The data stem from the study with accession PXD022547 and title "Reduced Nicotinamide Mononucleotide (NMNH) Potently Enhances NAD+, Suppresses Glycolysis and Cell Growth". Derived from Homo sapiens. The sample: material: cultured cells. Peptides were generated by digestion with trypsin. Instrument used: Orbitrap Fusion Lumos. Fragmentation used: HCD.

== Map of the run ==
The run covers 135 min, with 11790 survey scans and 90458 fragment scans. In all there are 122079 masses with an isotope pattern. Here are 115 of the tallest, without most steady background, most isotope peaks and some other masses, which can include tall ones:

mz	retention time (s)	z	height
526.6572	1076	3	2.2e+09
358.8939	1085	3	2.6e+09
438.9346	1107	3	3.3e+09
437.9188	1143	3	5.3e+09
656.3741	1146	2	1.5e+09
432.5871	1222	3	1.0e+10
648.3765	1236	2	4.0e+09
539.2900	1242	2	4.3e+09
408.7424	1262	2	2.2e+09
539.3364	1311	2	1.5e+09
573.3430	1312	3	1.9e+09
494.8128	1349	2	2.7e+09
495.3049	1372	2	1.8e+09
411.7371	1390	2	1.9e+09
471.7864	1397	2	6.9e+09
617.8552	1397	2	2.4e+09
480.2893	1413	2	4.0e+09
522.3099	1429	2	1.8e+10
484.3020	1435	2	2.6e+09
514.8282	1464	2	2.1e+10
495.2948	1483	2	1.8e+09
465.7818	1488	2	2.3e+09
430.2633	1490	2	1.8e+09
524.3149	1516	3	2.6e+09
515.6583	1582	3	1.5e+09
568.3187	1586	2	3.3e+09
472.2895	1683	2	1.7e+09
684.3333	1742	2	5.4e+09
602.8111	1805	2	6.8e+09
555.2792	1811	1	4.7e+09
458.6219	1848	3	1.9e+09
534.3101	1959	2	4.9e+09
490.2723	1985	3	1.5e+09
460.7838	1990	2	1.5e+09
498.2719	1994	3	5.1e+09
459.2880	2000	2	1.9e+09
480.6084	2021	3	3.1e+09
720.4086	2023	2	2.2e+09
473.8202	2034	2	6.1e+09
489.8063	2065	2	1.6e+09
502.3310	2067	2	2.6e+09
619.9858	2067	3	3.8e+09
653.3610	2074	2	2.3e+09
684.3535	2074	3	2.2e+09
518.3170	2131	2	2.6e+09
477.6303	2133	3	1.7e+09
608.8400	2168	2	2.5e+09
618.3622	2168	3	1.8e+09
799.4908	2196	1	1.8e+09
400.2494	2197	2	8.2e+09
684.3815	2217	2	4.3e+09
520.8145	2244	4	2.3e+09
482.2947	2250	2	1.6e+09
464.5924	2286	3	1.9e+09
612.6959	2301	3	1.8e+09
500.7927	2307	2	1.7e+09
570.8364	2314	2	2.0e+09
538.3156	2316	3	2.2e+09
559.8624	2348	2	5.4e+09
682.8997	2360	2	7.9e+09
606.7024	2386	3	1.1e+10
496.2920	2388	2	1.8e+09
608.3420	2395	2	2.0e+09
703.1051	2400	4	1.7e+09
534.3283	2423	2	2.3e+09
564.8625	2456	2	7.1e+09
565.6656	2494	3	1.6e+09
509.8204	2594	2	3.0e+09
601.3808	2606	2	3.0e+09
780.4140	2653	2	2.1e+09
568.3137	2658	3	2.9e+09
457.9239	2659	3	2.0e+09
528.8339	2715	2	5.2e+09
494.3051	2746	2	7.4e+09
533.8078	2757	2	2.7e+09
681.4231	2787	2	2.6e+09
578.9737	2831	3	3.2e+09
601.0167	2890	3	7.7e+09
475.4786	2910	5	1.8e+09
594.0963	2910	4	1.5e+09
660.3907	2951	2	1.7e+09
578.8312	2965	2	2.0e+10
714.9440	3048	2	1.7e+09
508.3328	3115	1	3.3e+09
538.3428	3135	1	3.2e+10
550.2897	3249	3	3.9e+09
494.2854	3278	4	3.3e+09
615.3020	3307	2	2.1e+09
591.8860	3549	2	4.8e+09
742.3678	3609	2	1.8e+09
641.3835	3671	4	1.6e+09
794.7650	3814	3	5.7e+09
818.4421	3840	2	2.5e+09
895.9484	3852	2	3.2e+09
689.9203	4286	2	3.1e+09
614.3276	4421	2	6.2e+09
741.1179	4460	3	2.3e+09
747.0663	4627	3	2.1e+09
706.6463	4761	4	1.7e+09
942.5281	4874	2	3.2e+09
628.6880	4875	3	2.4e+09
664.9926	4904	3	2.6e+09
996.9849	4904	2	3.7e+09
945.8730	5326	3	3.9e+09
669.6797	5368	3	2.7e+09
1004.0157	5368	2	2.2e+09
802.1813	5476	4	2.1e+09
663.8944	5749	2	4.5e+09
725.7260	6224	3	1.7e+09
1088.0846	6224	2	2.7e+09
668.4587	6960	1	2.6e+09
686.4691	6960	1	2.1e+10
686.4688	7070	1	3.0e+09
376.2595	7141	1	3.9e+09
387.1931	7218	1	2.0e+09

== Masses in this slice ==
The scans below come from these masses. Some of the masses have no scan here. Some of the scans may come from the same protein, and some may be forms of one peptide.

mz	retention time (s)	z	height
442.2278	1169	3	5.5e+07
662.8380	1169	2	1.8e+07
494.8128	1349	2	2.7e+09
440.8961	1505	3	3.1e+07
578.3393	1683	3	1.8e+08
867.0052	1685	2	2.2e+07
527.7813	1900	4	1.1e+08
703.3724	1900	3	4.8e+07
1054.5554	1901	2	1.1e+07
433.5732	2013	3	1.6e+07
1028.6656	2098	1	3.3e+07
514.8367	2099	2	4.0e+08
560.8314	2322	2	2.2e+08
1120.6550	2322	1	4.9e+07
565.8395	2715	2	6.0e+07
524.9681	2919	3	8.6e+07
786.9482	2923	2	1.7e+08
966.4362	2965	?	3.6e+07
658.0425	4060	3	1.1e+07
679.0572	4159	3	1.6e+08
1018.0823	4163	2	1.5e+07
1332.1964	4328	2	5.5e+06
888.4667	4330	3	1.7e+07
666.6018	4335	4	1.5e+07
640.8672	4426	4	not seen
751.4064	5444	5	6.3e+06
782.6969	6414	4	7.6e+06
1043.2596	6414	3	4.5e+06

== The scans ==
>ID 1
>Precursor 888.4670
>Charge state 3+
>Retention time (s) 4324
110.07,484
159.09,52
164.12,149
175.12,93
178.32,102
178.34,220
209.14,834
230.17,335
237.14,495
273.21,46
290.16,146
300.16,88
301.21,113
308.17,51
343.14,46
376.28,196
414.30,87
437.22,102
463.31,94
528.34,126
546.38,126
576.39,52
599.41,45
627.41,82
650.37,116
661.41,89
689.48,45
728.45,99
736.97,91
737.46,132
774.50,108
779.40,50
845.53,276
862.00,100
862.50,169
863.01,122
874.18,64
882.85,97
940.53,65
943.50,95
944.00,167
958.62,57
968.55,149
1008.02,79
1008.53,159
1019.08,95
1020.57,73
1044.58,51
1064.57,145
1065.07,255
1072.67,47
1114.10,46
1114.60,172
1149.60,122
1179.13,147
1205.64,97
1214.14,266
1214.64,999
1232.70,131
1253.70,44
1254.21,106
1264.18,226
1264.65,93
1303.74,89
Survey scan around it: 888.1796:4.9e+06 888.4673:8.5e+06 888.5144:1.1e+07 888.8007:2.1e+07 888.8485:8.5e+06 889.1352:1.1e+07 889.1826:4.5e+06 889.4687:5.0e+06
Candidate: HVAEVLEYTK(tmt)DEQLESLFQR
ID confidence: 99%
Annotated peaks:
| m/z | ion |
|---|---|
| 209.14 | a2 |
| 237.14 | b2 |
| 110.07 | H immonium |
| 230.17 | intact tag |
| 1214.14 | y18++ |
| 1065.07 | y15++ M+1 |
| 944.00 | y13++ M+1 |
| 1008.53 | y14++ M+1 |
| 290.16 | b3-H2O |
| 1064.57 | y15++ |
| 1149.60 | y9 |
| 650.37 | y5 |
| 437.22 | b4 |
| 1205.64 | y18-NH3++ |
| 943.50 | y13++ |
| 175.12 | y1 |
| 300.16 | int VAE |
| 1008.02 | y14++ |
| 1020.57 | y8 |
| 308.17 | b3 |
| 779.40 | y6 |
| 1114.10 | y16++ |

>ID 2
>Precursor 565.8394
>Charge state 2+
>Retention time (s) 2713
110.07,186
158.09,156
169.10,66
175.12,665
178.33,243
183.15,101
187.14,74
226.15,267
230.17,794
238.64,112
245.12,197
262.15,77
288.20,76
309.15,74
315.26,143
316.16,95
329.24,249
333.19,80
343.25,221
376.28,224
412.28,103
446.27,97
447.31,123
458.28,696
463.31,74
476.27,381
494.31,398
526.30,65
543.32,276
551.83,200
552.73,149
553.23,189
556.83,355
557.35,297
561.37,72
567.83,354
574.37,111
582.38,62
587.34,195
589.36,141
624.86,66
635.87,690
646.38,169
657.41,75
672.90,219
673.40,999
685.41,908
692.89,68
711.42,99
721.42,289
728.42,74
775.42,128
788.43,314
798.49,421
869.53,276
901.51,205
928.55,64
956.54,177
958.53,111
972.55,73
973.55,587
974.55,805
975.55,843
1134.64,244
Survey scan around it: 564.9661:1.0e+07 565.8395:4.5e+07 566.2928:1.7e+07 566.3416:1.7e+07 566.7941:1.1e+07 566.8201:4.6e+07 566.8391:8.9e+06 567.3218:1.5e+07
Candidate: (tmt)-LDVQLASR
ID confidence: 99%
Annotated peaks:
| m/z | ion |
|---|---|
| 673.40 | y6 |
| 685.41 | b4 |
| 230.17 | intact tag |
| 458.28 | b2 |
| 175.12 | y1 |
| 798.49 | b5 |
| 556.83 | precursor-H2O++ |
| 788.43 | y7 |
| 557.35 | b3 |
| 869.53 | b6 |
| 343.25 | b1 |
| 245.12 | y2-NH3 |
| 158.09 | y1-NH3 |
| 315.26 | a1 |
| 446.27 | y4 |
| 316.16 | y3-NH3 |
| 333.19 | y3 |
| 262.15 | y2 |
| 657.41 | a4 |
Probably mixed in: (tmt)-VM(ox)LGETNPADSK(tmt)PGTIR (4+), giving y2 288.20, b2 476.27, y5 543.32, b3 589.36, b4 646.38, b5 775.42

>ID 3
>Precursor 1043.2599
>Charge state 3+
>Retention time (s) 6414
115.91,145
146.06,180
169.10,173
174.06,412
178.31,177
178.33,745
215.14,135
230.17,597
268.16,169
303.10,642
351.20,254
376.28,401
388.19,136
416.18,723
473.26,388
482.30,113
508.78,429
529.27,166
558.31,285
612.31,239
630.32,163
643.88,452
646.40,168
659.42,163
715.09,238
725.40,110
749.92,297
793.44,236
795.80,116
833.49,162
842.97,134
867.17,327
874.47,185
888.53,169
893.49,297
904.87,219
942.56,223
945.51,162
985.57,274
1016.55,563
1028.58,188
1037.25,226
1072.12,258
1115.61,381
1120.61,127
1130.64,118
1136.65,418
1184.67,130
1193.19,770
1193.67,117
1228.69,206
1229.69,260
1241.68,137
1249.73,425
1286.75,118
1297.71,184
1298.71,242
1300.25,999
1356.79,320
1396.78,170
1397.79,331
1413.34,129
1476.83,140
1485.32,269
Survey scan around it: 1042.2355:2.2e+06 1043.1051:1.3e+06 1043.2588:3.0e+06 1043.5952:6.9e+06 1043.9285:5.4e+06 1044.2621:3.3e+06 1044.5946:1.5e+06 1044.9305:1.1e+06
Candidate: (ac)-MELITILEK(tmt)TVSPDRLELEAAQK(tmt)
ID confidence: 99%
Annotated peaks:
| m/z | ion |
|---|---|
| 1300.25 | y19++ |
| 1193.19 | y17++ |
| 416.18 | b3 |
| 303.10 | b2 |
| 230.17 | intact tag |
| 643.88 | y9++ |
| 1249.73 | y18++ |
| 1136.65 | y16++ |
| 174.06 | b1 |
| 376.28 | y1 |
| 1356.79 | y20++ |
| 749.92 | y11++ |
| 893.49 | y14++ |
| 985.57 | y22+++ |
| 1072.12 | y15++ |
| 612.31 | b5-H2O |
| 793.44 | y12++ |
| 1037.25 | precursor-H2O+++ |
| 942.56 | y21+++ |
| 904.87 | y20+++ |
| 146.06 | a1 |
| 888.53 | y6 |
| 646.40 | y4 |
| 529.27 | b4 |
| 630.32 | b5 |
| 1241.68 | b19++ |
| 388.19 | a3 |
| 215.14 | int IT |
| 842.97 | y13++ |
| 1184.67 | y17-NH3++ |
| 1413.34 | y21++ |
| 1120.61 | b17++ |
| 1286.75 | y9 |
| 725.40 | b6-H2O |
Probably mixed in: (tmt)-IEVSTDAAVLSVPAVTLVA (2+), giving b6 874.47, b7 945.51, b8 1016.55, b9 1115.61, b10 1228.69

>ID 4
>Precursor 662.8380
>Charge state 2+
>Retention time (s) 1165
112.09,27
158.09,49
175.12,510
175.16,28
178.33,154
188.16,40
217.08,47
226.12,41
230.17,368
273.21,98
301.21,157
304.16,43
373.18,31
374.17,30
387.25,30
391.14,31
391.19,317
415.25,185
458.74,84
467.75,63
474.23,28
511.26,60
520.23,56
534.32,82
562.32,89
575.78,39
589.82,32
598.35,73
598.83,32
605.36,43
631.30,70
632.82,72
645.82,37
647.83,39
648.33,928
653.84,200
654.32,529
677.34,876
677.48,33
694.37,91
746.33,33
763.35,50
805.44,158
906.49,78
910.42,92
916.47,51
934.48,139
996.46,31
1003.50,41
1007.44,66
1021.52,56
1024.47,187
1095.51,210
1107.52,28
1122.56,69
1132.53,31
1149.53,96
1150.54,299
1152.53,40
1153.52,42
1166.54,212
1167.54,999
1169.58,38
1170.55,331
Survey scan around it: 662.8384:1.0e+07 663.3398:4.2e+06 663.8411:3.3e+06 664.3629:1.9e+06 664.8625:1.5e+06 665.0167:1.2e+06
Candidate: ANFDK(tmt)ESER
ID confidence: 90%
Annotated peaks:
| m/z | ion |
|---|---|
| 654.32 | precursor-NH3++ |
| 175.12 | y1 |
| 230.17 | intact tag |
| 391.19 | y3 |
| 1150.54 | b8 |
| 653.84 | precursor-H2O++ |
| 805.44 | b5 |
| 934.48 | b6 |
| 458.74 | b6-H2O++ |
| 906.49 | a6 |
| 1122.56 | y7-NH3 |
| 467.75 | b6++ |
| 511.26 | b7++ |
| 520.23 | y4 |
| 1021.52 | b7 |
| 916.47 | b6-H2O |
| 158.09 | a2 |
| 304.16 | y2 |
| 1003.50 | b7-H2O |
| 575.78 | b8++ |
| 373.18 | y3-H2O |
| 1132.53 | b8-H2O |
| 374.17 | y3-NH3 |
| 112.09 | R-NH3 immonium |

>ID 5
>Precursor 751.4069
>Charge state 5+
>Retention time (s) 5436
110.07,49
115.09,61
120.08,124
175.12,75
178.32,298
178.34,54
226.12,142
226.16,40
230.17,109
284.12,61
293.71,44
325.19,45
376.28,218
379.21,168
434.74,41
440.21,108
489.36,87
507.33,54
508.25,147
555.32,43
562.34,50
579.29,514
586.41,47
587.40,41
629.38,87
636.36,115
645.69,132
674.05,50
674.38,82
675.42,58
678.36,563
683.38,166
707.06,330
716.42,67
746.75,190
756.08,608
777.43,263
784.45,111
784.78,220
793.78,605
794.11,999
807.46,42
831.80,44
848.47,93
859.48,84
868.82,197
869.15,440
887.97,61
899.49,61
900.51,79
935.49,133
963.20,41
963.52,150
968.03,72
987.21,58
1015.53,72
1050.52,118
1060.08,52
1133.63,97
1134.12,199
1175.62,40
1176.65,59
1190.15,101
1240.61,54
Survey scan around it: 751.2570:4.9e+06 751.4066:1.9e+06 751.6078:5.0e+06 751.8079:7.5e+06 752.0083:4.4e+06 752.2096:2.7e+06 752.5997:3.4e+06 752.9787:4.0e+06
Candidate: (tmt)-MLLELSEEHK(tmt)EHLAFLPQVDSAVVAEFGR
ID confidence: 99%
Annotated peaks:
| m/z | ion |
|---|---|
| 794.11 | b16+++ M+1 |
| 756.08 | b15+++ |
| 793.78 | b16+++ |
| 678.36 | y6 |
| 579.29 | y5 |
| 869.15 | b18+++ M+1 |
| 707.06 | b14+++ |
| 777.43 | y7 |
| 1134.12 | b15++ M+1 |
| 868.82 | b18+++ |
| 379.21 | y3 |
| 683.38 | b13+++ |
| 508.25 | y4 |
| 226.12 | int PQ |
| 935.49 | y9 |
| 645.69 | b12+++ |
| 120.08 | F immonium |
| 1050.52 | y10 |
| 230.17 | intact tag |
| 440.21 | int PQVD |
| 1190.15 | b16++ |
| 1133.63 | b15++ |
| 848.47 | y8 |
| 175.12 | y1 |
| 968.03 | b12++ |
| 716.42 | b4 |
| 899.49 | b11++ |
| 110.07 | H immonium |
| 325.19 | int PQV |

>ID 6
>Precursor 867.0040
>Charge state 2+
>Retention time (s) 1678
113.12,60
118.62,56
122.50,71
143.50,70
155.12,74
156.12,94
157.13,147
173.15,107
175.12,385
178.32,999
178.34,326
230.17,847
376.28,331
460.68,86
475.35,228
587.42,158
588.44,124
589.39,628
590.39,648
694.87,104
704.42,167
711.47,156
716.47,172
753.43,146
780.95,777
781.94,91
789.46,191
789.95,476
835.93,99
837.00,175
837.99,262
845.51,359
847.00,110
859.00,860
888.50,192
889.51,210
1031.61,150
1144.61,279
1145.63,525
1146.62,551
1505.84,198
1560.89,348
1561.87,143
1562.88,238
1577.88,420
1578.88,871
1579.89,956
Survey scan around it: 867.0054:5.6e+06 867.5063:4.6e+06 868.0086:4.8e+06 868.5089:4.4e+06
Candidate: (tmt)-K(tmt)EEPSN(deam)NVK(tmt)
ID confidence: 99%
Annotated peaks:
| m/z | ion |
|---|---|
| 230.17 | intact tag |
| 589.39 | y3 |
| 845.51 | b3 |
| 376.28 | y1 |
| 1144.61 | b6 |
| 475.35 | y2 |
| 889.51 | y6 M+1 |
| 888.50 | y6 |
| 716.47 | b2 |
| 704.42 | y4 |
| 587.42 | b1 |

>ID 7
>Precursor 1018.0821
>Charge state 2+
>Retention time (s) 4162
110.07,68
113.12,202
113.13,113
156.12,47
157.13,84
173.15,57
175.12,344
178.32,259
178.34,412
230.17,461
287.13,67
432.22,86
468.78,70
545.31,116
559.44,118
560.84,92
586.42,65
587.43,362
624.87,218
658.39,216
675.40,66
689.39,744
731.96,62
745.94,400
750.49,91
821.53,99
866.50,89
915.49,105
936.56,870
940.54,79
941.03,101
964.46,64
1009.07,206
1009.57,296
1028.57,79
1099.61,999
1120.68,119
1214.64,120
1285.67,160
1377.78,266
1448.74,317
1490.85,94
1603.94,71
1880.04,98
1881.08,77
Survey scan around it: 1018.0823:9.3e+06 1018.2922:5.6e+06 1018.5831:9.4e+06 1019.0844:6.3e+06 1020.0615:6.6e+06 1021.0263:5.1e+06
Candidate: (tmt)-K(tmt)YADALQEIIQER
ID confidence: 99%
Annotated peaks:
| m/z | ion |
|---|---|
| 1099.61 | y9 |
| 936.56 | b4 |
| 689.39 | b8++ |
| 230.17 | intact tag |
| 745.94 | b9++ |
| 587.43 | b1 |
| 175.12 | y1 |
| 1448.74 | y12 |
| 1009.57 | precursor-NH3++ |
| 1377.78 | b8 |
| 624.87 | b7++ |
| 658.39 | y5 |
| 1009.07 | precursor-H2O++ |
| 1285.67 | y11 |
| 1214.64 | y10 |
| 1120.68 | b6 |
| 559.44 | a1 |
| 545.31 | y4 |
| 915.49 | y7 |
| 821.53 | b3 |
| 1490.85 | b9 |
| 560.84 | b6++ |
| 750.49 | b2 |
| 866.50 | b11++ |
| 432.22 | y3 |
| 1028.57 | y8 |
| 1603.94 | b10 |
| 287.13 | y2-NH3 |

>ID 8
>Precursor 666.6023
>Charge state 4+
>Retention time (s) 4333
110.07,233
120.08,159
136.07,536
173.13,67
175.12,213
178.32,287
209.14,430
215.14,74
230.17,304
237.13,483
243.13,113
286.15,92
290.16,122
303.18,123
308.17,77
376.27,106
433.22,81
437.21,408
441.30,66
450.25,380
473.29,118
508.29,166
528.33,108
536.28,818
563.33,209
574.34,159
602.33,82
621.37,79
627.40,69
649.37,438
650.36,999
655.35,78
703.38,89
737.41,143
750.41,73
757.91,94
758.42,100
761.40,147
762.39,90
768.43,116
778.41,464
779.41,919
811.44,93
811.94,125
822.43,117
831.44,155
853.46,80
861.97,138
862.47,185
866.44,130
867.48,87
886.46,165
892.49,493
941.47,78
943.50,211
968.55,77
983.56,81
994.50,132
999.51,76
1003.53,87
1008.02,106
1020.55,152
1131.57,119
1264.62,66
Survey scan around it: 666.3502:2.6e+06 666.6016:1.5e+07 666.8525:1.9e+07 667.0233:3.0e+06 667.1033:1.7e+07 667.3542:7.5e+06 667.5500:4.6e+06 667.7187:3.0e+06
Same neutral mass as scan 1, at another charge and at about the same time. Shared peaks include scan 1's b3, b4, y1, y5, y6, y8, y13++ and y14++.
Candidate: HVAEVLEYTK(tmt)DEQLESLFQR
ID confidence: 99%
Annotated peaks:
| m/z | ion |
|---|---|
| 650.36 | y5 |
| 779.41 | y6 |
| 536.28 | b5 |
| 136.07 | Y immonium |
| 892.49 | y7 |
| 237.13 | b2 |
| 778.41 | b7 |
| 649.37 | b6 |
| 209.14 | a2 |
| 437.21 | b4 |
| 450.25 | y3 |
| 230.17 | intact tag |
| 110.07 | H immonium |
| 175.12 | y1 |
| 943.50 | y13++ |
| 563.33 | y4 |
| 862.47 | y12++ M+1 |
| 508.29 | a5 |
| 886.46 | b13++ |
| 120.08 | F immonium |
| 574.34 | int TK(tmt)D |
| 1020.55 | y8 |
| 761.40 | y6-H2O |
| 861.97 | y12++ |
| 811.94 | y11++ M+1 |
| 303.18 | y2 |
| 290.16 | b3-H2O |
| 1131.57 | y9-H2O |
| 473.29 | int K(tmt)D |
| 822.43 | b12++ |
| 243.13 | int LE |
| 1008.02 | y14++ |
| 758.42 | b11++ M+1 |
| 757.91 | b11++ |
| 811.44 | y11++ |
| 286.15 | y2-NH3 |
| 762.39 | y6-NH3 |
| 703.38 | int TK(tmt)DE |
| 1003.53 | y8-NH3 |
| 602.33 | int K(tmt)DE |
| 433.22 | y3-NH3 |
| 853.46 | y12-NH3++ |
| 621.37 | a6 |
| 941.47 | b8 |
| 308.17 | b3 |
| 999.51 | y14-NH3++ |
| 215.14 | int LE-CO |
| 750.41 | a7 |
| 1264.62 | y10 |

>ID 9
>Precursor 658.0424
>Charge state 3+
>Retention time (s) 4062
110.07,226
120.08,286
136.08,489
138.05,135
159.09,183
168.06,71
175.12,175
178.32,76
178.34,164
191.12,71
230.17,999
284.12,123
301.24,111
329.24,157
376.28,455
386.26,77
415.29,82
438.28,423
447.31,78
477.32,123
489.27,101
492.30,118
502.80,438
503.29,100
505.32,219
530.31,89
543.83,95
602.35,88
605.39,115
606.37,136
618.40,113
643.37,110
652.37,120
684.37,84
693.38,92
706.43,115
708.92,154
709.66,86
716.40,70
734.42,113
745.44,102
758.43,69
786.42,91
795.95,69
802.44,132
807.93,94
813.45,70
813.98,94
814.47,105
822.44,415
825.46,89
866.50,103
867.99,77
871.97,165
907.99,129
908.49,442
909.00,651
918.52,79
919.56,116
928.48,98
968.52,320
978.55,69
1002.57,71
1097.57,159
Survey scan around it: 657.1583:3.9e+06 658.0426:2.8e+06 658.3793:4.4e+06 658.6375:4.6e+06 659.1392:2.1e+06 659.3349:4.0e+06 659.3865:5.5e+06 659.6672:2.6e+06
Candidate: (tmt)-VYLTFDELRETK(tmt)
ID confidence: 99%
Annotated peaks:
| m/z | ion |
|---|---|
| 230.17 | intact tag |
| 136.08 | Y immonium |
| 376.28 | y1 |
| 502.80 | y6++ |
| 438.28 | y5++ |
| 822.44 | y11++ |
| 968.52 | b6 |
| 120.08 | F immonium |
| 1097.57 | b7 |
| 329.24 | b1 |
| 606.37 | y3 |
| 477.32 | y2 |
| 652.37 | precursor-NH3+++ |
| 492.30 | b2 |
| 706.43 | b4 |
| 301.24 | a1 |
| 745.44 | y4-NH3 |
| 684.37 | y9++ |
| 813.45 | y11-H2O++ |

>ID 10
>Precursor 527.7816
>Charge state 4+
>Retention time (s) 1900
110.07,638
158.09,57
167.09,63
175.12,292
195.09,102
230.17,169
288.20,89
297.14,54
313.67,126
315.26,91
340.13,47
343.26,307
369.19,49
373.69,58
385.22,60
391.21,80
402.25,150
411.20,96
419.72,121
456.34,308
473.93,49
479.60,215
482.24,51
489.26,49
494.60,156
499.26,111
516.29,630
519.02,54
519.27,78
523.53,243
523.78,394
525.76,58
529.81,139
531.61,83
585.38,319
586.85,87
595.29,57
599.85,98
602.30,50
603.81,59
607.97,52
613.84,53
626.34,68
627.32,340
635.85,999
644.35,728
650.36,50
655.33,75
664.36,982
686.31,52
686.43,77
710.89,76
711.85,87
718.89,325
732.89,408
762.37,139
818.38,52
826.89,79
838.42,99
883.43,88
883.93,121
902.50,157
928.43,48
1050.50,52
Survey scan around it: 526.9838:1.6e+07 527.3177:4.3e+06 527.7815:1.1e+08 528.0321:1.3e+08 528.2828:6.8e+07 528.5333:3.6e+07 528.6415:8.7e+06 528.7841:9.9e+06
Candidate: (tmt)-LLETTDRPDGHQNNLR
ID confidence: 99%
Annotated peaks:
| m/z | ion |
|---|---|
| 635.85 | b9++ |
| 664.36 | b10++ |
| 644.35 | y5 |
| 110.07 | H immonium |
| 516.29 | y4 |
| 732.89 | b11++ |
| 523.78 | precursor-NH3++++ M+1 |
| 627.32 | y5-NH3 |
| 585.38 | b3 |
| 456.34 | b2 |
| 343.26 | b1 |
| 175.12 | y1 |
| 523.53 | precursor-NH3++++ |
| 230.17 | intact tag |
| 902.50 | b6 |
| 402.25 | y3 |
| 529.81 | b7++ |
| 762.37 | y13++ |
| 419.72 | y7++ |
| 883.93 | y15++ M+1 |
| 499.26 | y4-NH3 |
| 195.09 | int GH |
| 838.42 | y7 |
| 411.20 | y7-NH3++ |
| 315.26 | a1 |
| 288.20 | y2 |
| 883.43 | y15++ |
| 711.85 | y12++ |
| 531.61 | b12+++ |
| 391.21 | y6++ |
| 826.89 | y14++ |
| 686.43 | b4 |
| 167.09 | int GH-CO |
| 385.22 | y3-NH3 |
| 603.81 | y10++ |
| 525.76 | y9++ |
| 595.29 | y10-NH3++ |
| 158.09 | y1-NH3 |
| 818.38 | y14-NH3++ |
| 1050.50 | y9 |
| 369.19 | int DRP |

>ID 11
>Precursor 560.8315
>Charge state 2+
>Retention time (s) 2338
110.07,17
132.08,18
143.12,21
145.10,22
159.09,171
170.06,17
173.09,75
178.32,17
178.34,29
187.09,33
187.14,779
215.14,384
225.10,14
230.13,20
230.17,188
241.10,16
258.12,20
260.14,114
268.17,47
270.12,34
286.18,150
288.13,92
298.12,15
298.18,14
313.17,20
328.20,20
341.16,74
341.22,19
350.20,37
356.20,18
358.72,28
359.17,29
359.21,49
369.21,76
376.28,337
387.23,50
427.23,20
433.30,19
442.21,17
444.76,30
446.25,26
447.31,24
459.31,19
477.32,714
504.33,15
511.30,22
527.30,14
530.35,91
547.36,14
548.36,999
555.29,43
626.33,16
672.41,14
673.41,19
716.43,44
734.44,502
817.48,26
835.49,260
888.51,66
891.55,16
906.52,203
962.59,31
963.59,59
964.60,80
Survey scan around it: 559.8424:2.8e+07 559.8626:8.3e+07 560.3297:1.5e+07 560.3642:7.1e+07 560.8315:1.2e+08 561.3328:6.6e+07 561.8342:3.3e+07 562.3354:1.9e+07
Candidate: TLATWATK(tmt)
ID confidence: 99%
Annotated peaks:
| m/z | ion |
|---|---|
| 548.36 | y3 |
| 187.14 | a2 |
| 477.32 | y2 |
| 734.44 | y4 |
| 215.14 | b2 |
| 376.28 | y1 |
| 835.49 | y5 |
| 906.52 | y6 |
| 230.17 | intact tag |
| 159.09 | W immonium |
| 286.18 | b3 |
| 260.14 | int TW-CO |
| 288.13 | int TW |
| 530.35 | y3-H2O |
| 369.21 | b4-H2O |
| 173.09 | int AT |
| 341.16 | int ATW-H2O |
| 888.51 | y6-H2O |
| 387.23 | b4 |
| 359.21 | y4-NH3++ |
| 268.17 | b3-H2O |
| 716.43 | y4-H2O |
| 555.29 | b5-H2O |
| 270.12 | int TW-H2O |
| 444.76 | y6-H2O++ |
| 359.17 | int ATW |
| 358.72 | y4-H2O++ |
| 817.48 | y5-H2O |
| 145.10 | int AT-CO |
| 230.13 | int WA-CO |
| 258.12 | int WA |
| 459.31 | y2-H2O |
| 626.33 | b6-H2O |

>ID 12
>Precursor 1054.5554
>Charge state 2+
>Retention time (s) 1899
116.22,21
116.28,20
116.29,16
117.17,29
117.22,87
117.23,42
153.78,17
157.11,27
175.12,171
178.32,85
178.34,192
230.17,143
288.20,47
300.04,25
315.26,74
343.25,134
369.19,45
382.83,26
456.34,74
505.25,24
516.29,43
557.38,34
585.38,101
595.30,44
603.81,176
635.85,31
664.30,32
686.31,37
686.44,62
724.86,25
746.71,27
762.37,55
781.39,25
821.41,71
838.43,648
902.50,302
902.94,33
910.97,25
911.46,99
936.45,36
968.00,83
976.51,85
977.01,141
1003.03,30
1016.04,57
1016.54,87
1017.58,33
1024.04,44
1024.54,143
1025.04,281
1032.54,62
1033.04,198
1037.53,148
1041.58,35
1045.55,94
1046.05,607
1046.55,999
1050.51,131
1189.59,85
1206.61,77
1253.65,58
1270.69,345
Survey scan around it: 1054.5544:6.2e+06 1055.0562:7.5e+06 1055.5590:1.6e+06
The same neutral mass as scan 10, in a different charge state and at about the same time. Recurring here: that scan's b9++, y1, y2, y4, y7, y9, y10++ and y13++.
Candidate: (tmt)-LLETTDRPDGHQNNLR
ID confidence: 99%
Annotated peaks:
| m/z | ion |
|---|---|
| 1046.55 | precursor-NH3++ M+1 |
| 838.43 | y7 |
| 1046.05 | precursor-NH3++ |
| 1270.69 | b9 |
| 902.50 | b6 |
| 603.81 | y10++ |
| 175.12 | y1 |
| 230.17 | intact tag |
| 343.25 | b1 |
| 1050.51 | y9 |
| 585.38 | b3 |
| 1045.55 | precursor-H2O++ |
| 1189.59 | y10-NH3 |
| 1206.61 | y10 |
| 315.26 | a1 |
| 456.34 | b2 |
| 821.41 | y7-NH3 |
| 686.44 | b4 |
| 1253.65 | b9-NH3 |
| 762.37 | y13++ |
| 288.20 | y2 |
| 369.19 | int DRP |
| 595.30 | y10-NH3++ |
| 516.29 | y4 |
| 1041.58 | b7-NH3 |
| 557.38 | a3 |
| 635.85 | b9++ |
| 157.11 | y1-H2O |

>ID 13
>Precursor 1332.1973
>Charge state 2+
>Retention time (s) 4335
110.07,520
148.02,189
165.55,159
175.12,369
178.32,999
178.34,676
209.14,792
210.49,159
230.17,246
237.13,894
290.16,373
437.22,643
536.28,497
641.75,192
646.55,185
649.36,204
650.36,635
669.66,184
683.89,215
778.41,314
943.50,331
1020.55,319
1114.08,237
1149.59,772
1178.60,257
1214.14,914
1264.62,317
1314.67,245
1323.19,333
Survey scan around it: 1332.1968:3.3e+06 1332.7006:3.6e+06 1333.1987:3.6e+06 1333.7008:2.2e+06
The same neutral mass as scan 8, in a different charge state and at about the same time. Recurring here: scan 8's b5, b6, b7, y1, y5, y8, y10 and y13++.
Candidate: HVAEVLEYTK(tmt)DEQLESLFQR
ID confidence: 99%
Annotated peaks:
| m/z | ion |
|---|---|
| 1214.14 | y18++ |
| 237.13 | b2 |
| 209.14 | a2 |
| 1149.59 | y9 |
| 437.22 | b4 |
| 650.36 | y5 |
| 110.07 | H immonium |
| 536.28 | b5 |
| 290.16 | b3-H2O |
| 175.12 | y1 |
| 1323.19 | precursor-H2O++ |
| 943.50 | y13++ |
| 1020.55 | y8 |
| 1264.62 | y10 |
| 778.41 | b7 |
| 1178.60 | y17++ |
| 230.17 | intact tag |
| 1114.08 | y16++ |
| 649.36 | b6 |

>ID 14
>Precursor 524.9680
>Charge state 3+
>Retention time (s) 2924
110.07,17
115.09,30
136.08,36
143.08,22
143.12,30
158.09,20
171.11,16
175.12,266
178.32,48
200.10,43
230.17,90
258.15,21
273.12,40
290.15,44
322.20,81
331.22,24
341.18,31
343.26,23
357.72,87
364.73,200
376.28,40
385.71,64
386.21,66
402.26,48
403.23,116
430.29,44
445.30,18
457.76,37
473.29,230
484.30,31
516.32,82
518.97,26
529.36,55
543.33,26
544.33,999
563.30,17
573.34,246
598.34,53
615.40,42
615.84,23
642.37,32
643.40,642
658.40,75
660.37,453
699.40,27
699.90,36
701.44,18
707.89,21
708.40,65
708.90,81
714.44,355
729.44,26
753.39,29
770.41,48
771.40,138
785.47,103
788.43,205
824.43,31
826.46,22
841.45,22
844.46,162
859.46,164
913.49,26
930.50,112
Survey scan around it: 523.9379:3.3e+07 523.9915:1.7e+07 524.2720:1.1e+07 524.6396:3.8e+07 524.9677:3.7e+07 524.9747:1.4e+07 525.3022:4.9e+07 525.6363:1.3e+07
Candidate: (tmt)-TAAAVAAQSGILDR
ID confidence: 99%
Annotated peaks:
| m/z | ion |
|---|---|
| 544.33 | b4 |
| 643.40 | b5 |
| 660.37 | y6 |
| 714.44 | b6 |
| 175.12 | y1 |
| 573.34 | y5 |
| 473.29 | b3 |
| 788.43 | y7 |
| 859.46 | y8 |
| 771.40 | y7-NH3 |
| 403.23 | y3 |
| 930.50 | y9 |
| 785.47 | b7 |
| 230.17 | intact tag |
| 386.21 | y3-NH3 |
| 385.71 | y7-H2O++ |
| 770.41 | y7-H2O |
| 402.26 | b2 |
| 290.15 | y2 |
| 200.10 | int AQ |
| 273.12 | y2-NH3 |
| 115.09 | int AA-CO |
| 143.12 | int AV-CO |
| 518.97 | precursor-H2O+++ |
| 331.22 | b1 |
| 143.08 | int AA |
| 841.45 | y8-H2O |
| 258.15 | int SGI |
| 158.09 | y1-NH3 |
| 445.30 | a3 |
| 171.11 | int AV |
Probably mixed in: (tmt)-LSVEADINGLRR (3+), giving b2 430.29, b3 529.36, b4 658.40, b5 729.44, b6 844.46

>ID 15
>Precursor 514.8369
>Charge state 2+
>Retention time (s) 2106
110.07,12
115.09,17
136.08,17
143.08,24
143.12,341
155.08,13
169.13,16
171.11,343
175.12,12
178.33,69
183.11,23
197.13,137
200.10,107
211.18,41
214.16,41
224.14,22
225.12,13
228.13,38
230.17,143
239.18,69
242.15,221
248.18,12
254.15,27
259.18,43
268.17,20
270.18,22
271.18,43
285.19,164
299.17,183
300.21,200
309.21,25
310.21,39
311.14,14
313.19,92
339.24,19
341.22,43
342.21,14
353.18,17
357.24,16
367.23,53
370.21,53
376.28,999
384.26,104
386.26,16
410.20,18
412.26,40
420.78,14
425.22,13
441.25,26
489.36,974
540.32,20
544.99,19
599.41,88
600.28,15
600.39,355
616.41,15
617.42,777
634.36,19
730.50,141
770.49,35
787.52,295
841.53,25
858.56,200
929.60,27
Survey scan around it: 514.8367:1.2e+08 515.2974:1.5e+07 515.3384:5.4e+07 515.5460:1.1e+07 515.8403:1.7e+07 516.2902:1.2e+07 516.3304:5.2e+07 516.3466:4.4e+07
Candidate: VAAGLQIK(tmt)
ID confidence: 99%
Annotated peaks:
| m/z | ion |
|---|---|
| 376.28 | y1 |
| 489.36 | y2 |
| 617.42 | y3 |
| 600.39 | y3-NH3 |
| 171.11 | b2 |
| 143.12 | a2 |
| 787.52 | y5 |
| 242.15 | b3 |
| 858.56 | y6 |
| 299.17 | b4 |
| 230.17 | intact tag |
| 730.50 | y4 |
| 200.10 | int AAG |
| 384.26 | a5 |
| 313.19 | int AAGL |
| 599.41 | y3-H2O |
| 370.21 | int AGLQ |
| 271.18 | a4 |
| 214.16 | a3 |
| 412.26 | b5 |
| 770.49 | y5-NH3 |
| 929.60 | y7 |
| 841.53 | y6-NH3 |
| 143.08 | int AA |
| 224.14 | b3-H2O |
| 540.32 | b6 |
| 115.09 | int AA-CO |
| 357.24 | y4-NH3++ |

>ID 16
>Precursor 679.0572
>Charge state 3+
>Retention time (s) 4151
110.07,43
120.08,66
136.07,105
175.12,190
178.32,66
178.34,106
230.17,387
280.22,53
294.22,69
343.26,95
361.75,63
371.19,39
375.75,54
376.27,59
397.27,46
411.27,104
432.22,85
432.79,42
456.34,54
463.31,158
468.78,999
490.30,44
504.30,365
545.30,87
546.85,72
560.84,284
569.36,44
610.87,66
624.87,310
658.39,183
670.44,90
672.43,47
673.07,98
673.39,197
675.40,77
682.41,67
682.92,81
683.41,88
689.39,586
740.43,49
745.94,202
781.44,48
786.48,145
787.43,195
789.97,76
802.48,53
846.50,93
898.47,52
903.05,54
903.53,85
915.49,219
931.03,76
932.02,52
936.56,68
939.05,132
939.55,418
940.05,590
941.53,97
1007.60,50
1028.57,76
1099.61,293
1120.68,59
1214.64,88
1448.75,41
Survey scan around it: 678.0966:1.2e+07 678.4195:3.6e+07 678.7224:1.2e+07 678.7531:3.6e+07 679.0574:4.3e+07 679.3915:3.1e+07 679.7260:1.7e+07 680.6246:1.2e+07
The same neutral mass as scan 7, at another charge and at about the same time. Shared peaks include that scan's y3, y4, y5, y7, y8, y9, y10 and y12.
Candidate: (tmt)-K(tmt)YADALQEIIQER
ID confidence: 99%
Annotated peaks:
| m/z | ion |
|---|---|
| 468.78 | b4++ |
| 689.39 | b8++ |
| 230.17 | intact tag |
| 504.30 | b5++ |
| 624.87 | b7++ |
| 1099.61 | y9 |
| 560.84 | b6++ |
| 915.49 | y7 |
| 745.94 | b9++ |
| 673.39 | precursor-NH3+++ |
| 787.43 | y6 |
| 175.12 | y1 |
| 658.39 | y5 |
| 136.07 | Y immonium |
| 411.27 | b3++ |
| 1214.64 | y10 |
| 545.30 | y4 |
| 432.22 | y3 |
| 931.03 | b12++ |
| 1028.57 | y8 |
| 294.22 | b1++ |
| 936.56 | b4 |
| 1120.68 | b6 |
| 375.75 | b2++ |
| 802.48 | b10++ |
| 898.47 | y7-NH3 |
| 1007.60 | b5 |
| 1448.75 | y12 |
| 371.19 | int LQE |

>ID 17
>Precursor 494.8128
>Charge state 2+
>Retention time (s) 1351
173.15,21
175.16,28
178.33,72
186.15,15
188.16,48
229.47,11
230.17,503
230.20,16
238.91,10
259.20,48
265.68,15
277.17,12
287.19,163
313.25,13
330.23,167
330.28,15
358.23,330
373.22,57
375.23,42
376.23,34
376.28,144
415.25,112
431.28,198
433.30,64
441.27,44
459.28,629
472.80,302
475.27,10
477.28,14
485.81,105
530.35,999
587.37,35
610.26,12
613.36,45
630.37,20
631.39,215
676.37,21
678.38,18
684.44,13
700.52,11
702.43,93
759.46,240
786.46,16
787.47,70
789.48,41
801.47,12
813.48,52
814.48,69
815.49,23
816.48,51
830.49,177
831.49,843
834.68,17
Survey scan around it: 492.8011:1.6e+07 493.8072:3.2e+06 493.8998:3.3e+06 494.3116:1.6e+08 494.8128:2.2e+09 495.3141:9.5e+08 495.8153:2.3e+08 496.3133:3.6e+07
Candidate: no confident match

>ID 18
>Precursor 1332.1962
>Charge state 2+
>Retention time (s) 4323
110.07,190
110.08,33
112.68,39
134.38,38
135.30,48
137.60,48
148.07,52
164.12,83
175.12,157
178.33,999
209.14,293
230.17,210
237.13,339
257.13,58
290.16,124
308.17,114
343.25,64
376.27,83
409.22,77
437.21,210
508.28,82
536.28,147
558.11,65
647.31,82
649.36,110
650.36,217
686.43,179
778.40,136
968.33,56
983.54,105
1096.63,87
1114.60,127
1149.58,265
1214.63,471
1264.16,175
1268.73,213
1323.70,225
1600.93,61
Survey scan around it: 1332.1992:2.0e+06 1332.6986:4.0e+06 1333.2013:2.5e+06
The same neutral mass as scan 1, at another charge and at about the same time. Shared peaks include scan 1's b2, b3, b4, y1, y5 and y9.
Candidate: HVAEVLEYTK(tmt)DEQLESLFQR
ID confidence: 90%
Annotated peaks:
| m/z | ion |
|---|---|
| 237.13 | b2 |
| 209.14 | a2 |
| 1149.58 | y9 |
| 1323.70 | precursor-NH3++ |
| 650.36 | y5 |
| 230.17 | intact tag |
| 437.21 | b4 |
| 110.07 | H immonium |
| 175.12 | y1 |
| 536.28 | b5 |
| 778.40 | b7 |
| 290.16 | b3-H2O |
| 308.17 | b3 |
| 649.36 | b6 |
| 508.28 | a5 |
| 409.22 | a4 |

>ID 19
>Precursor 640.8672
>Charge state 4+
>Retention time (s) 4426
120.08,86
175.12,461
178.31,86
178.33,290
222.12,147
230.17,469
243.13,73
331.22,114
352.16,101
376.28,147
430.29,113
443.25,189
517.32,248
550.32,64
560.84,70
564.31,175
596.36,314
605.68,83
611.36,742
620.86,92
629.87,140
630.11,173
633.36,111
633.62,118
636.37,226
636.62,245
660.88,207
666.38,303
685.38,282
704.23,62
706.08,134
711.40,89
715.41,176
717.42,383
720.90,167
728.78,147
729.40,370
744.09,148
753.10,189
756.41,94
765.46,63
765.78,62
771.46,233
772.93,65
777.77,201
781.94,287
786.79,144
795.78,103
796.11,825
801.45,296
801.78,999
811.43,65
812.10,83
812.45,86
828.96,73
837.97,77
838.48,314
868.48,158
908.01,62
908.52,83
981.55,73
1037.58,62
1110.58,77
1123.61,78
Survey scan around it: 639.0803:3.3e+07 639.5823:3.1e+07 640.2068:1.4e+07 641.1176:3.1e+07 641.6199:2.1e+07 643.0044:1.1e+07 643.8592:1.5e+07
Candidate: (tmt)-TVSPDRLELEAAQK(tmt)FLER
ID confidence: 99%
Annotated peaks:
| m/z | ion |
|---|---|
| 796.11 | b17+++ |
| 611.36 | y13+++ |
| 230.17 | intact tag |
| 175.12 | y1 |
| 717.42 | y10++ |
| 729.40 | b5 |
| 596.36 | y8++ |
| 838.48 | y12++ |
| 666.38 | b14+++ |
| 781.94 | y11++ |
| 685.38 | b10++ |
| 517.32 | b3 |
| 636.62 | precursor-NH3++++ |
| 636.37 | precursor-H2O++++ |
| 660.88 | y9++ |
| 443.25 | b6++ |
| 753.10 | b16+++ |
| 715.41 | b15+++ |
| 564.31 | y4 |
| 720.90 | b11++ |
| 868.48 | b6-NH3 |
| 744.09 | y17+++ |
| 331.22 | b1 |
| 430.29 | b2 |
| 756.41 | b12++ |
| 620.86 | b9++ |
| 120.08 | F immonium |
| 908.52 | y13-NH3++ M+1 |
| 981.55 | b7-NH3 |
| 243.13 | int LE |
| 560.84 | y7++ |
| 772.93 | y11-H2O++ |
| 811.43 | b13-H2O++ |
| 908.01 | y13-NH3++ |

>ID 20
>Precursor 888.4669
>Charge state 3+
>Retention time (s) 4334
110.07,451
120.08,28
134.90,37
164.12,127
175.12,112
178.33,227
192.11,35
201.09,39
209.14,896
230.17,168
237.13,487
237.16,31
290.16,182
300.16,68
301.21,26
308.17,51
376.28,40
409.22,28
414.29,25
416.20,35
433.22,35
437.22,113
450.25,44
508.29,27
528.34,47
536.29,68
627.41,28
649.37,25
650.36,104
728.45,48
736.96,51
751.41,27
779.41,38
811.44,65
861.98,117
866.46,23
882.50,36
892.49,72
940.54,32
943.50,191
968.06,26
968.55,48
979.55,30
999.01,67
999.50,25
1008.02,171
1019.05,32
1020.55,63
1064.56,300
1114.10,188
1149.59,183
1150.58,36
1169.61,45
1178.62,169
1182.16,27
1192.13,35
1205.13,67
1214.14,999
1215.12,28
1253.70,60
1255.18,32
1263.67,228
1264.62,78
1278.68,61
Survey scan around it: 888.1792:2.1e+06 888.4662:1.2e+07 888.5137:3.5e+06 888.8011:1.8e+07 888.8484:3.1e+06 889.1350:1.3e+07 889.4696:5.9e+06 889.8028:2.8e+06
The same precursor as scan 1 and at about the same time. Recurring here: that scan's y6, y8, y9, y13++, y14++, y15++, y16++ and y18++.
Candidate: HVAEVLEYTK(tmt)DEQLESLFQR
ID confidence: 99%
Annotated peaks:
| m/z | ion |
|---|---|
| 1214.14 | y18++ |
| 209.14 | a2 |
| 237.13 | b2 |
| 110.07 | H immonium |
| 1064.56 | y15++ |
| 1263.67 | y19++ |
| 943.50 | y13++ |
| 1114.10 | y16++ |
| 1149.59 | y9 |
| 290.16 | b3-H2O |
| 1008.02 | y14++ |
| 1178.62 | y17++ |
| 230.17 | intact tag |
| 437.22 | b4 |
| 175.12 | y1 |
| 650.36 | y5 |
| 1264.62 | y10 |
| 892.49 | y7 |
| 300.16 | int VAE |
| 536.29 | b5 |
| 1205.13 | y18-H2O++ |
| 999.01 | b15-NH3++ |
| 811.44 | y11++ |
| 1020.55 | y8 |
| 308.17 | b3 |
| 1169.61 | y17-H2O++ |
| 450.25 | y3 |
| 201.09 | int AE |
| 779.41 | y6 |
| 433.22 | y3-NH3 |
| 120.08 | F immonium |
| 409.22 | a4 |
| 508.29 | a5 |
| 999.50 | y14-NH3++ |
| 649.37 | b6 |

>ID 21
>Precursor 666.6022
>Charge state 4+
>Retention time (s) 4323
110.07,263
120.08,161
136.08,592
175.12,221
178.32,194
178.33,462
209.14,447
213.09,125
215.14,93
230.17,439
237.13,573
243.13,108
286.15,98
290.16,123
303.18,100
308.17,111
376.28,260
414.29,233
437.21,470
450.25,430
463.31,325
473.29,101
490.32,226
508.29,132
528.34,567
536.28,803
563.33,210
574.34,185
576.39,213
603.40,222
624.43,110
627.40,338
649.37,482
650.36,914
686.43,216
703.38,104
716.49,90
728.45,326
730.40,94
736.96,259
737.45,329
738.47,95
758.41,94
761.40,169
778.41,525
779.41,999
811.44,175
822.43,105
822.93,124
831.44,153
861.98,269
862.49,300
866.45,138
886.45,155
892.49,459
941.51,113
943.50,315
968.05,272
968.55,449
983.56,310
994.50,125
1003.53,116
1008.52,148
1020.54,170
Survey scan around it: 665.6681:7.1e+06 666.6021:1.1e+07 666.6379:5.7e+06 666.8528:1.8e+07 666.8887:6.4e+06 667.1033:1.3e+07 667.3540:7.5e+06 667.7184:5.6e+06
Same neutral mass as scan 13, at another charge and at about the same time. The peaks in common include scan 13's b4, b5, b6, b7, y1, y5, y8 and y13++.
Candidate: HVAEVLEYTK(tmt)DEQLESLFQR
ID confidence: 99%
Annotated peaks:
| m/z | ion |
|---|---|
| 779.41 | y6 |
| 650.36 | y5 |
| 536.28 | b5 |
| 136.08 | Y immonium |
| 237.13 | b2 |
| 778.41 | b7 |
| 649.37 | b6 |
| 437.21 | b4 |
| 892.49 | y7 |
| 209.14 | a2 |
| 230.17 | intact tag |
| 450.25 | y3 |
| 943.50 | y13++ |
| 110.07 | H immonium |
| 175.12 | y1 |
| 563.33 | y4 |
| 574.34 | int TK(tmt)D |
| 811.44 | y11++ |
| 1020.54 | y8 |
| 761.40 | y6-H2O |
| 120.08 | F immonium |
| 886.45 | b13++ |
| 508.29 | a5 |
| 822.93 | b12++ M+1 |
| 290.16 | b3-H2O |
| 1003.53 | y8-NH3 |
| 308.17 | b3 |
| 243.13 | int LE |
| 822.43 | b12++ |
| 703.38 | int TK(tmt)DE |
| 473.29 | int K(tmt)D |
| 303.18 | y2 |
| 286.15 | y2-NH3 |
| 730.40 | int K(tmt)DEQ |
| 215.14 | int LE-CO |

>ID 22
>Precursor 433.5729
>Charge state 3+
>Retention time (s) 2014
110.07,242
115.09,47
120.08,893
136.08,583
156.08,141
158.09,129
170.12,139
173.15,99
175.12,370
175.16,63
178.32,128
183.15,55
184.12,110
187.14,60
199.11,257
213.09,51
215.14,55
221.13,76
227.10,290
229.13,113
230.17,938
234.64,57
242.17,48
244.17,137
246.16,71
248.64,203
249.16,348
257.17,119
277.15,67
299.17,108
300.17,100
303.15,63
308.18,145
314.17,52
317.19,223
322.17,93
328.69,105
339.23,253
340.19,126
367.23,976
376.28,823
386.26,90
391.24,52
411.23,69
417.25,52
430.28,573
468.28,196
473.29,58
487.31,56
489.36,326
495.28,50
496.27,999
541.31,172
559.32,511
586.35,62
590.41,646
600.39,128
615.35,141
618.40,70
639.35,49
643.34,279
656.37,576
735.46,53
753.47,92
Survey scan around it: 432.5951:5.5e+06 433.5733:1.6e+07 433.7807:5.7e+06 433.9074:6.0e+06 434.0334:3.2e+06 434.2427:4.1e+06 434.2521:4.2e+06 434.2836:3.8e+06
Candidate: (tmt)-HEFPELAAR
ID confidence: 99%
Annotated peaks:
| m/z | ion |
|---|---|
| 496.27 | b2 |
| 367.23 | b1 |
| 230.17 | intact tag |
| 120.08 | F immonium |
| 656.37 | y6 |
| 430.28 | y4 |
| 559.32 | y5 |
| 175.12 | y1 |
| 227.10 | int PE |
| 643.34 | b3 |
| 199.11 | int PE-CO |
| 339.23 | a1 |
| 110.07 | H immonium |
| 317.19 | y3 |
| 248.64 | b2++ |
| 468.28 | a2 |
| 541.31 | y5-H2O |
| 615.35 | a3 |
| 158.09 | y1-NH3 |
| 340.19 | int PEL |
| 229.13 | y2-NH3 |
| 184.12 | b1++ |
| 328.69 | y6++ |
| 300.17 | y3-NH3 |
| 322.17 | b3++ |
| 246.16 | y2 |
| 314.17 | int ELA |
| 639.35 | y6-NH3 |

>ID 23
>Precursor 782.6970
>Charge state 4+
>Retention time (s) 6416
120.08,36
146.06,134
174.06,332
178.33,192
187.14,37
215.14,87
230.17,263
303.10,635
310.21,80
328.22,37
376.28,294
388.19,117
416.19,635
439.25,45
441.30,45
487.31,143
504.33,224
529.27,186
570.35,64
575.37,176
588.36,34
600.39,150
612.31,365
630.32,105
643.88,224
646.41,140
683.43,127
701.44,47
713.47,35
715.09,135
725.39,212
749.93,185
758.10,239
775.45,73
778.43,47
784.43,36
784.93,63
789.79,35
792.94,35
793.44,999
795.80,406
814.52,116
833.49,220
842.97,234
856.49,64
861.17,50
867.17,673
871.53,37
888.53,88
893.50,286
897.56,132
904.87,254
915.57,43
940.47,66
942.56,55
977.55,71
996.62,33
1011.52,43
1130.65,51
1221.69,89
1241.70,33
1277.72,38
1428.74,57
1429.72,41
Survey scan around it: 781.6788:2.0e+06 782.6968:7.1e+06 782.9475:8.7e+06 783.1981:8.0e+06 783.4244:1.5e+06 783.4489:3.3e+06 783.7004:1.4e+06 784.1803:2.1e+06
Same neutral mass as scan 3, in a different charge state and at about the same time. Shared peaks include scan 3's y6, y9++, y11++, y12++, y13++, y14++, y20+++ and y21+++.
Candidate: (ac)-MELITILEK(tmt)TVSPDRLELEAAQK(tmt)
ID confidence: 99%
Annotated peaks:
| m/z | ion |
|---|---|
| 793.44 | y12++ |
| 867.17 | y19+++ |
| 416.19 | b3 |
| 303.10 | b2 |
| 795.80 | y17+++ |
| 612.31 | b5-H2O |
| 174.06 | b1 |
| 376.28 | y1 |
| 893.50 | y14++ |
| 230.17 | intact tag |
| 904.87 | y20+++ |
| 758.10 | y16+++ |
| 842.97 | y13++ |
| 643.88 | y9++ |
| 504.33 | y2 |
| 833.49 | y18+++ |
| 725.39 | b6-H2O |
| 529.27 | b4 |
| 749.93 | y11++ |
| 575.37 | y3 |
| 600.39 | int LEK(tmt) |
| 487.31 | y2-NH3 |
| 646.41 | y4 |
| 715.09 | y15+++ |
| 146.06 | a1 |
| 388.19 | a3 |
| 630.32 | b5 |
| 888.53 | y6 |
| 215.14 | int IT |
| 310.21 | int LIT-H2O |
| 775.45 | y5 |
| 570.35 | int EK(tmt)T-H2O |
| 856.49 | b7 |
| 784.93 | y12-NH3++ |
| 942.56 | y21+++ |
| 778.43 | precursor-NH3++++ |
| 701.44 | int LEK(tmt)T |
| 187.14 | int IT-CO |
| 328.22 | int LIT |
| 784.43 | y12-H2O++ |
| 713.47 | int ILEK(tmt) |
| 588.36 | int EK(tmt)T |
| 1241.70 | b19++ |

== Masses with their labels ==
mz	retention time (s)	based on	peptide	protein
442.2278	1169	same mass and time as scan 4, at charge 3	ANFDK(tmt)ESER	KPNB1
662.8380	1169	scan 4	ANFDK(tmt)ESER	KPNB1
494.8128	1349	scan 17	unlabelled	-
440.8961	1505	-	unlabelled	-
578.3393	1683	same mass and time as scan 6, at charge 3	(tmt)-K(tmt)EEPSN(deam)NVK(tmt)	KPNB1
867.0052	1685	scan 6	(tmt)-K(tmt)EEPSN(deam)NVK(tmt)	KPNB1
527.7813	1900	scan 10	(tmt)-LLETTDRPDGHQNNLR	KPNB1
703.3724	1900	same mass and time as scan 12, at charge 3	(tmt)-LLETTDRPDGHQNNLR	KPNB1
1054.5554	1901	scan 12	(tmt)-LLETTDRPDGHQNNLR	KPNB1
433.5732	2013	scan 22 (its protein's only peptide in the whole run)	(tmt)-HEFPELAAR	UNC13D (rests on one peptide)
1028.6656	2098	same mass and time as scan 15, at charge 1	VAAGLQIK(tmt)	KPNB1
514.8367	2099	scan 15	VAAGLQIK(tmt)	KPNB1
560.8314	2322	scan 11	TLATWATK(tmt)	KPNB1
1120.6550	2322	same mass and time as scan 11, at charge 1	TLATWATK(tmt)	KPNB1
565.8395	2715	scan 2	(tmt)-LDVQLASR	COMMD2
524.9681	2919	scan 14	(tmt)-TAAAVAAQSGILDR	SQOR
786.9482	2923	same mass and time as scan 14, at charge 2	(tmt)-TAAAVAAQSGILDR	SQOR
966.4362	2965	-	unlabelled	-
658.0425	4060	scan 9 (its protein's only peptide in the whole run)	(tmt)-VYLTFDELRETK(tmt)	SEMA3C (rests on one peptide)
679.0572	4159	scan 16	(tmt)-K(tmt)YADALQEIIQER	SQOR
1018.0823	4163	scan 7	(tmt)-K(tmt)YADALQEIIQER	SQOR
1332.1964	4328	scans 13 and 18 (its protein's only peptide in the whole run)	HVAEVLEYTK(tmt)DEQLESLFQR	EIF2S1 (rests on one peptide)
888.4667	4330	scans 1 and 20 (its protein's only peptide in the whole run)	HVAEVLEYTK(tmt)DEQLESLFQR	EIF2S1 (rests on one peptide)
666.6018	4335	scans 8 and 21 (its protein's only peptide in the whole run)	HVAEVLEYTK(tmt)DEQLESLFQR	EIF2S1 (rests on one peptide)
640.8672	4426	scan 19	(tmt)-TVSPDRLELEAAQK(tmt)FLER	KPNB1
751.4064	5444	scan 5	(tmt)-MLLELSEEHK(tmt)EHLAFLPQVDSAVVAEFGR	COMMD2
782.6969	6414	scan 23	(ac)-MELITILEK(tmt)TVSPDRLELEAAQK(tmt)	KPNB1
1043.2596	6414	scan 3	(ac)-MELITILEK(tmt)TVSPDRLELEAAQK(tmt)	KPNB1

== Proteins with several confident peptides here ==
- Scans 2 and 5: 2 peptides of COMM domain-containing protein 2 (COMMD2, Q86X83). These scans cover residues 1-29 and 131-138 of its 199 residues.
- Scans 3, 4, 6, 10, 11, 12, 15, 19 and 23: 7 peptides of Importin subunit beta-1 (KPNB1, Q14974). These scans cover residues 1-27, 55-62, 183-191, 207-215, 510-525 and 860-867 of its 876 residues.
- Scans 7, 14 and 16: 2 peptides of Sulfide:quinone oxidoreductase, mitochondrial (SQOR, Q9Y6N5). These scans cover residues 241-253 and 345-358 of its 450 residues.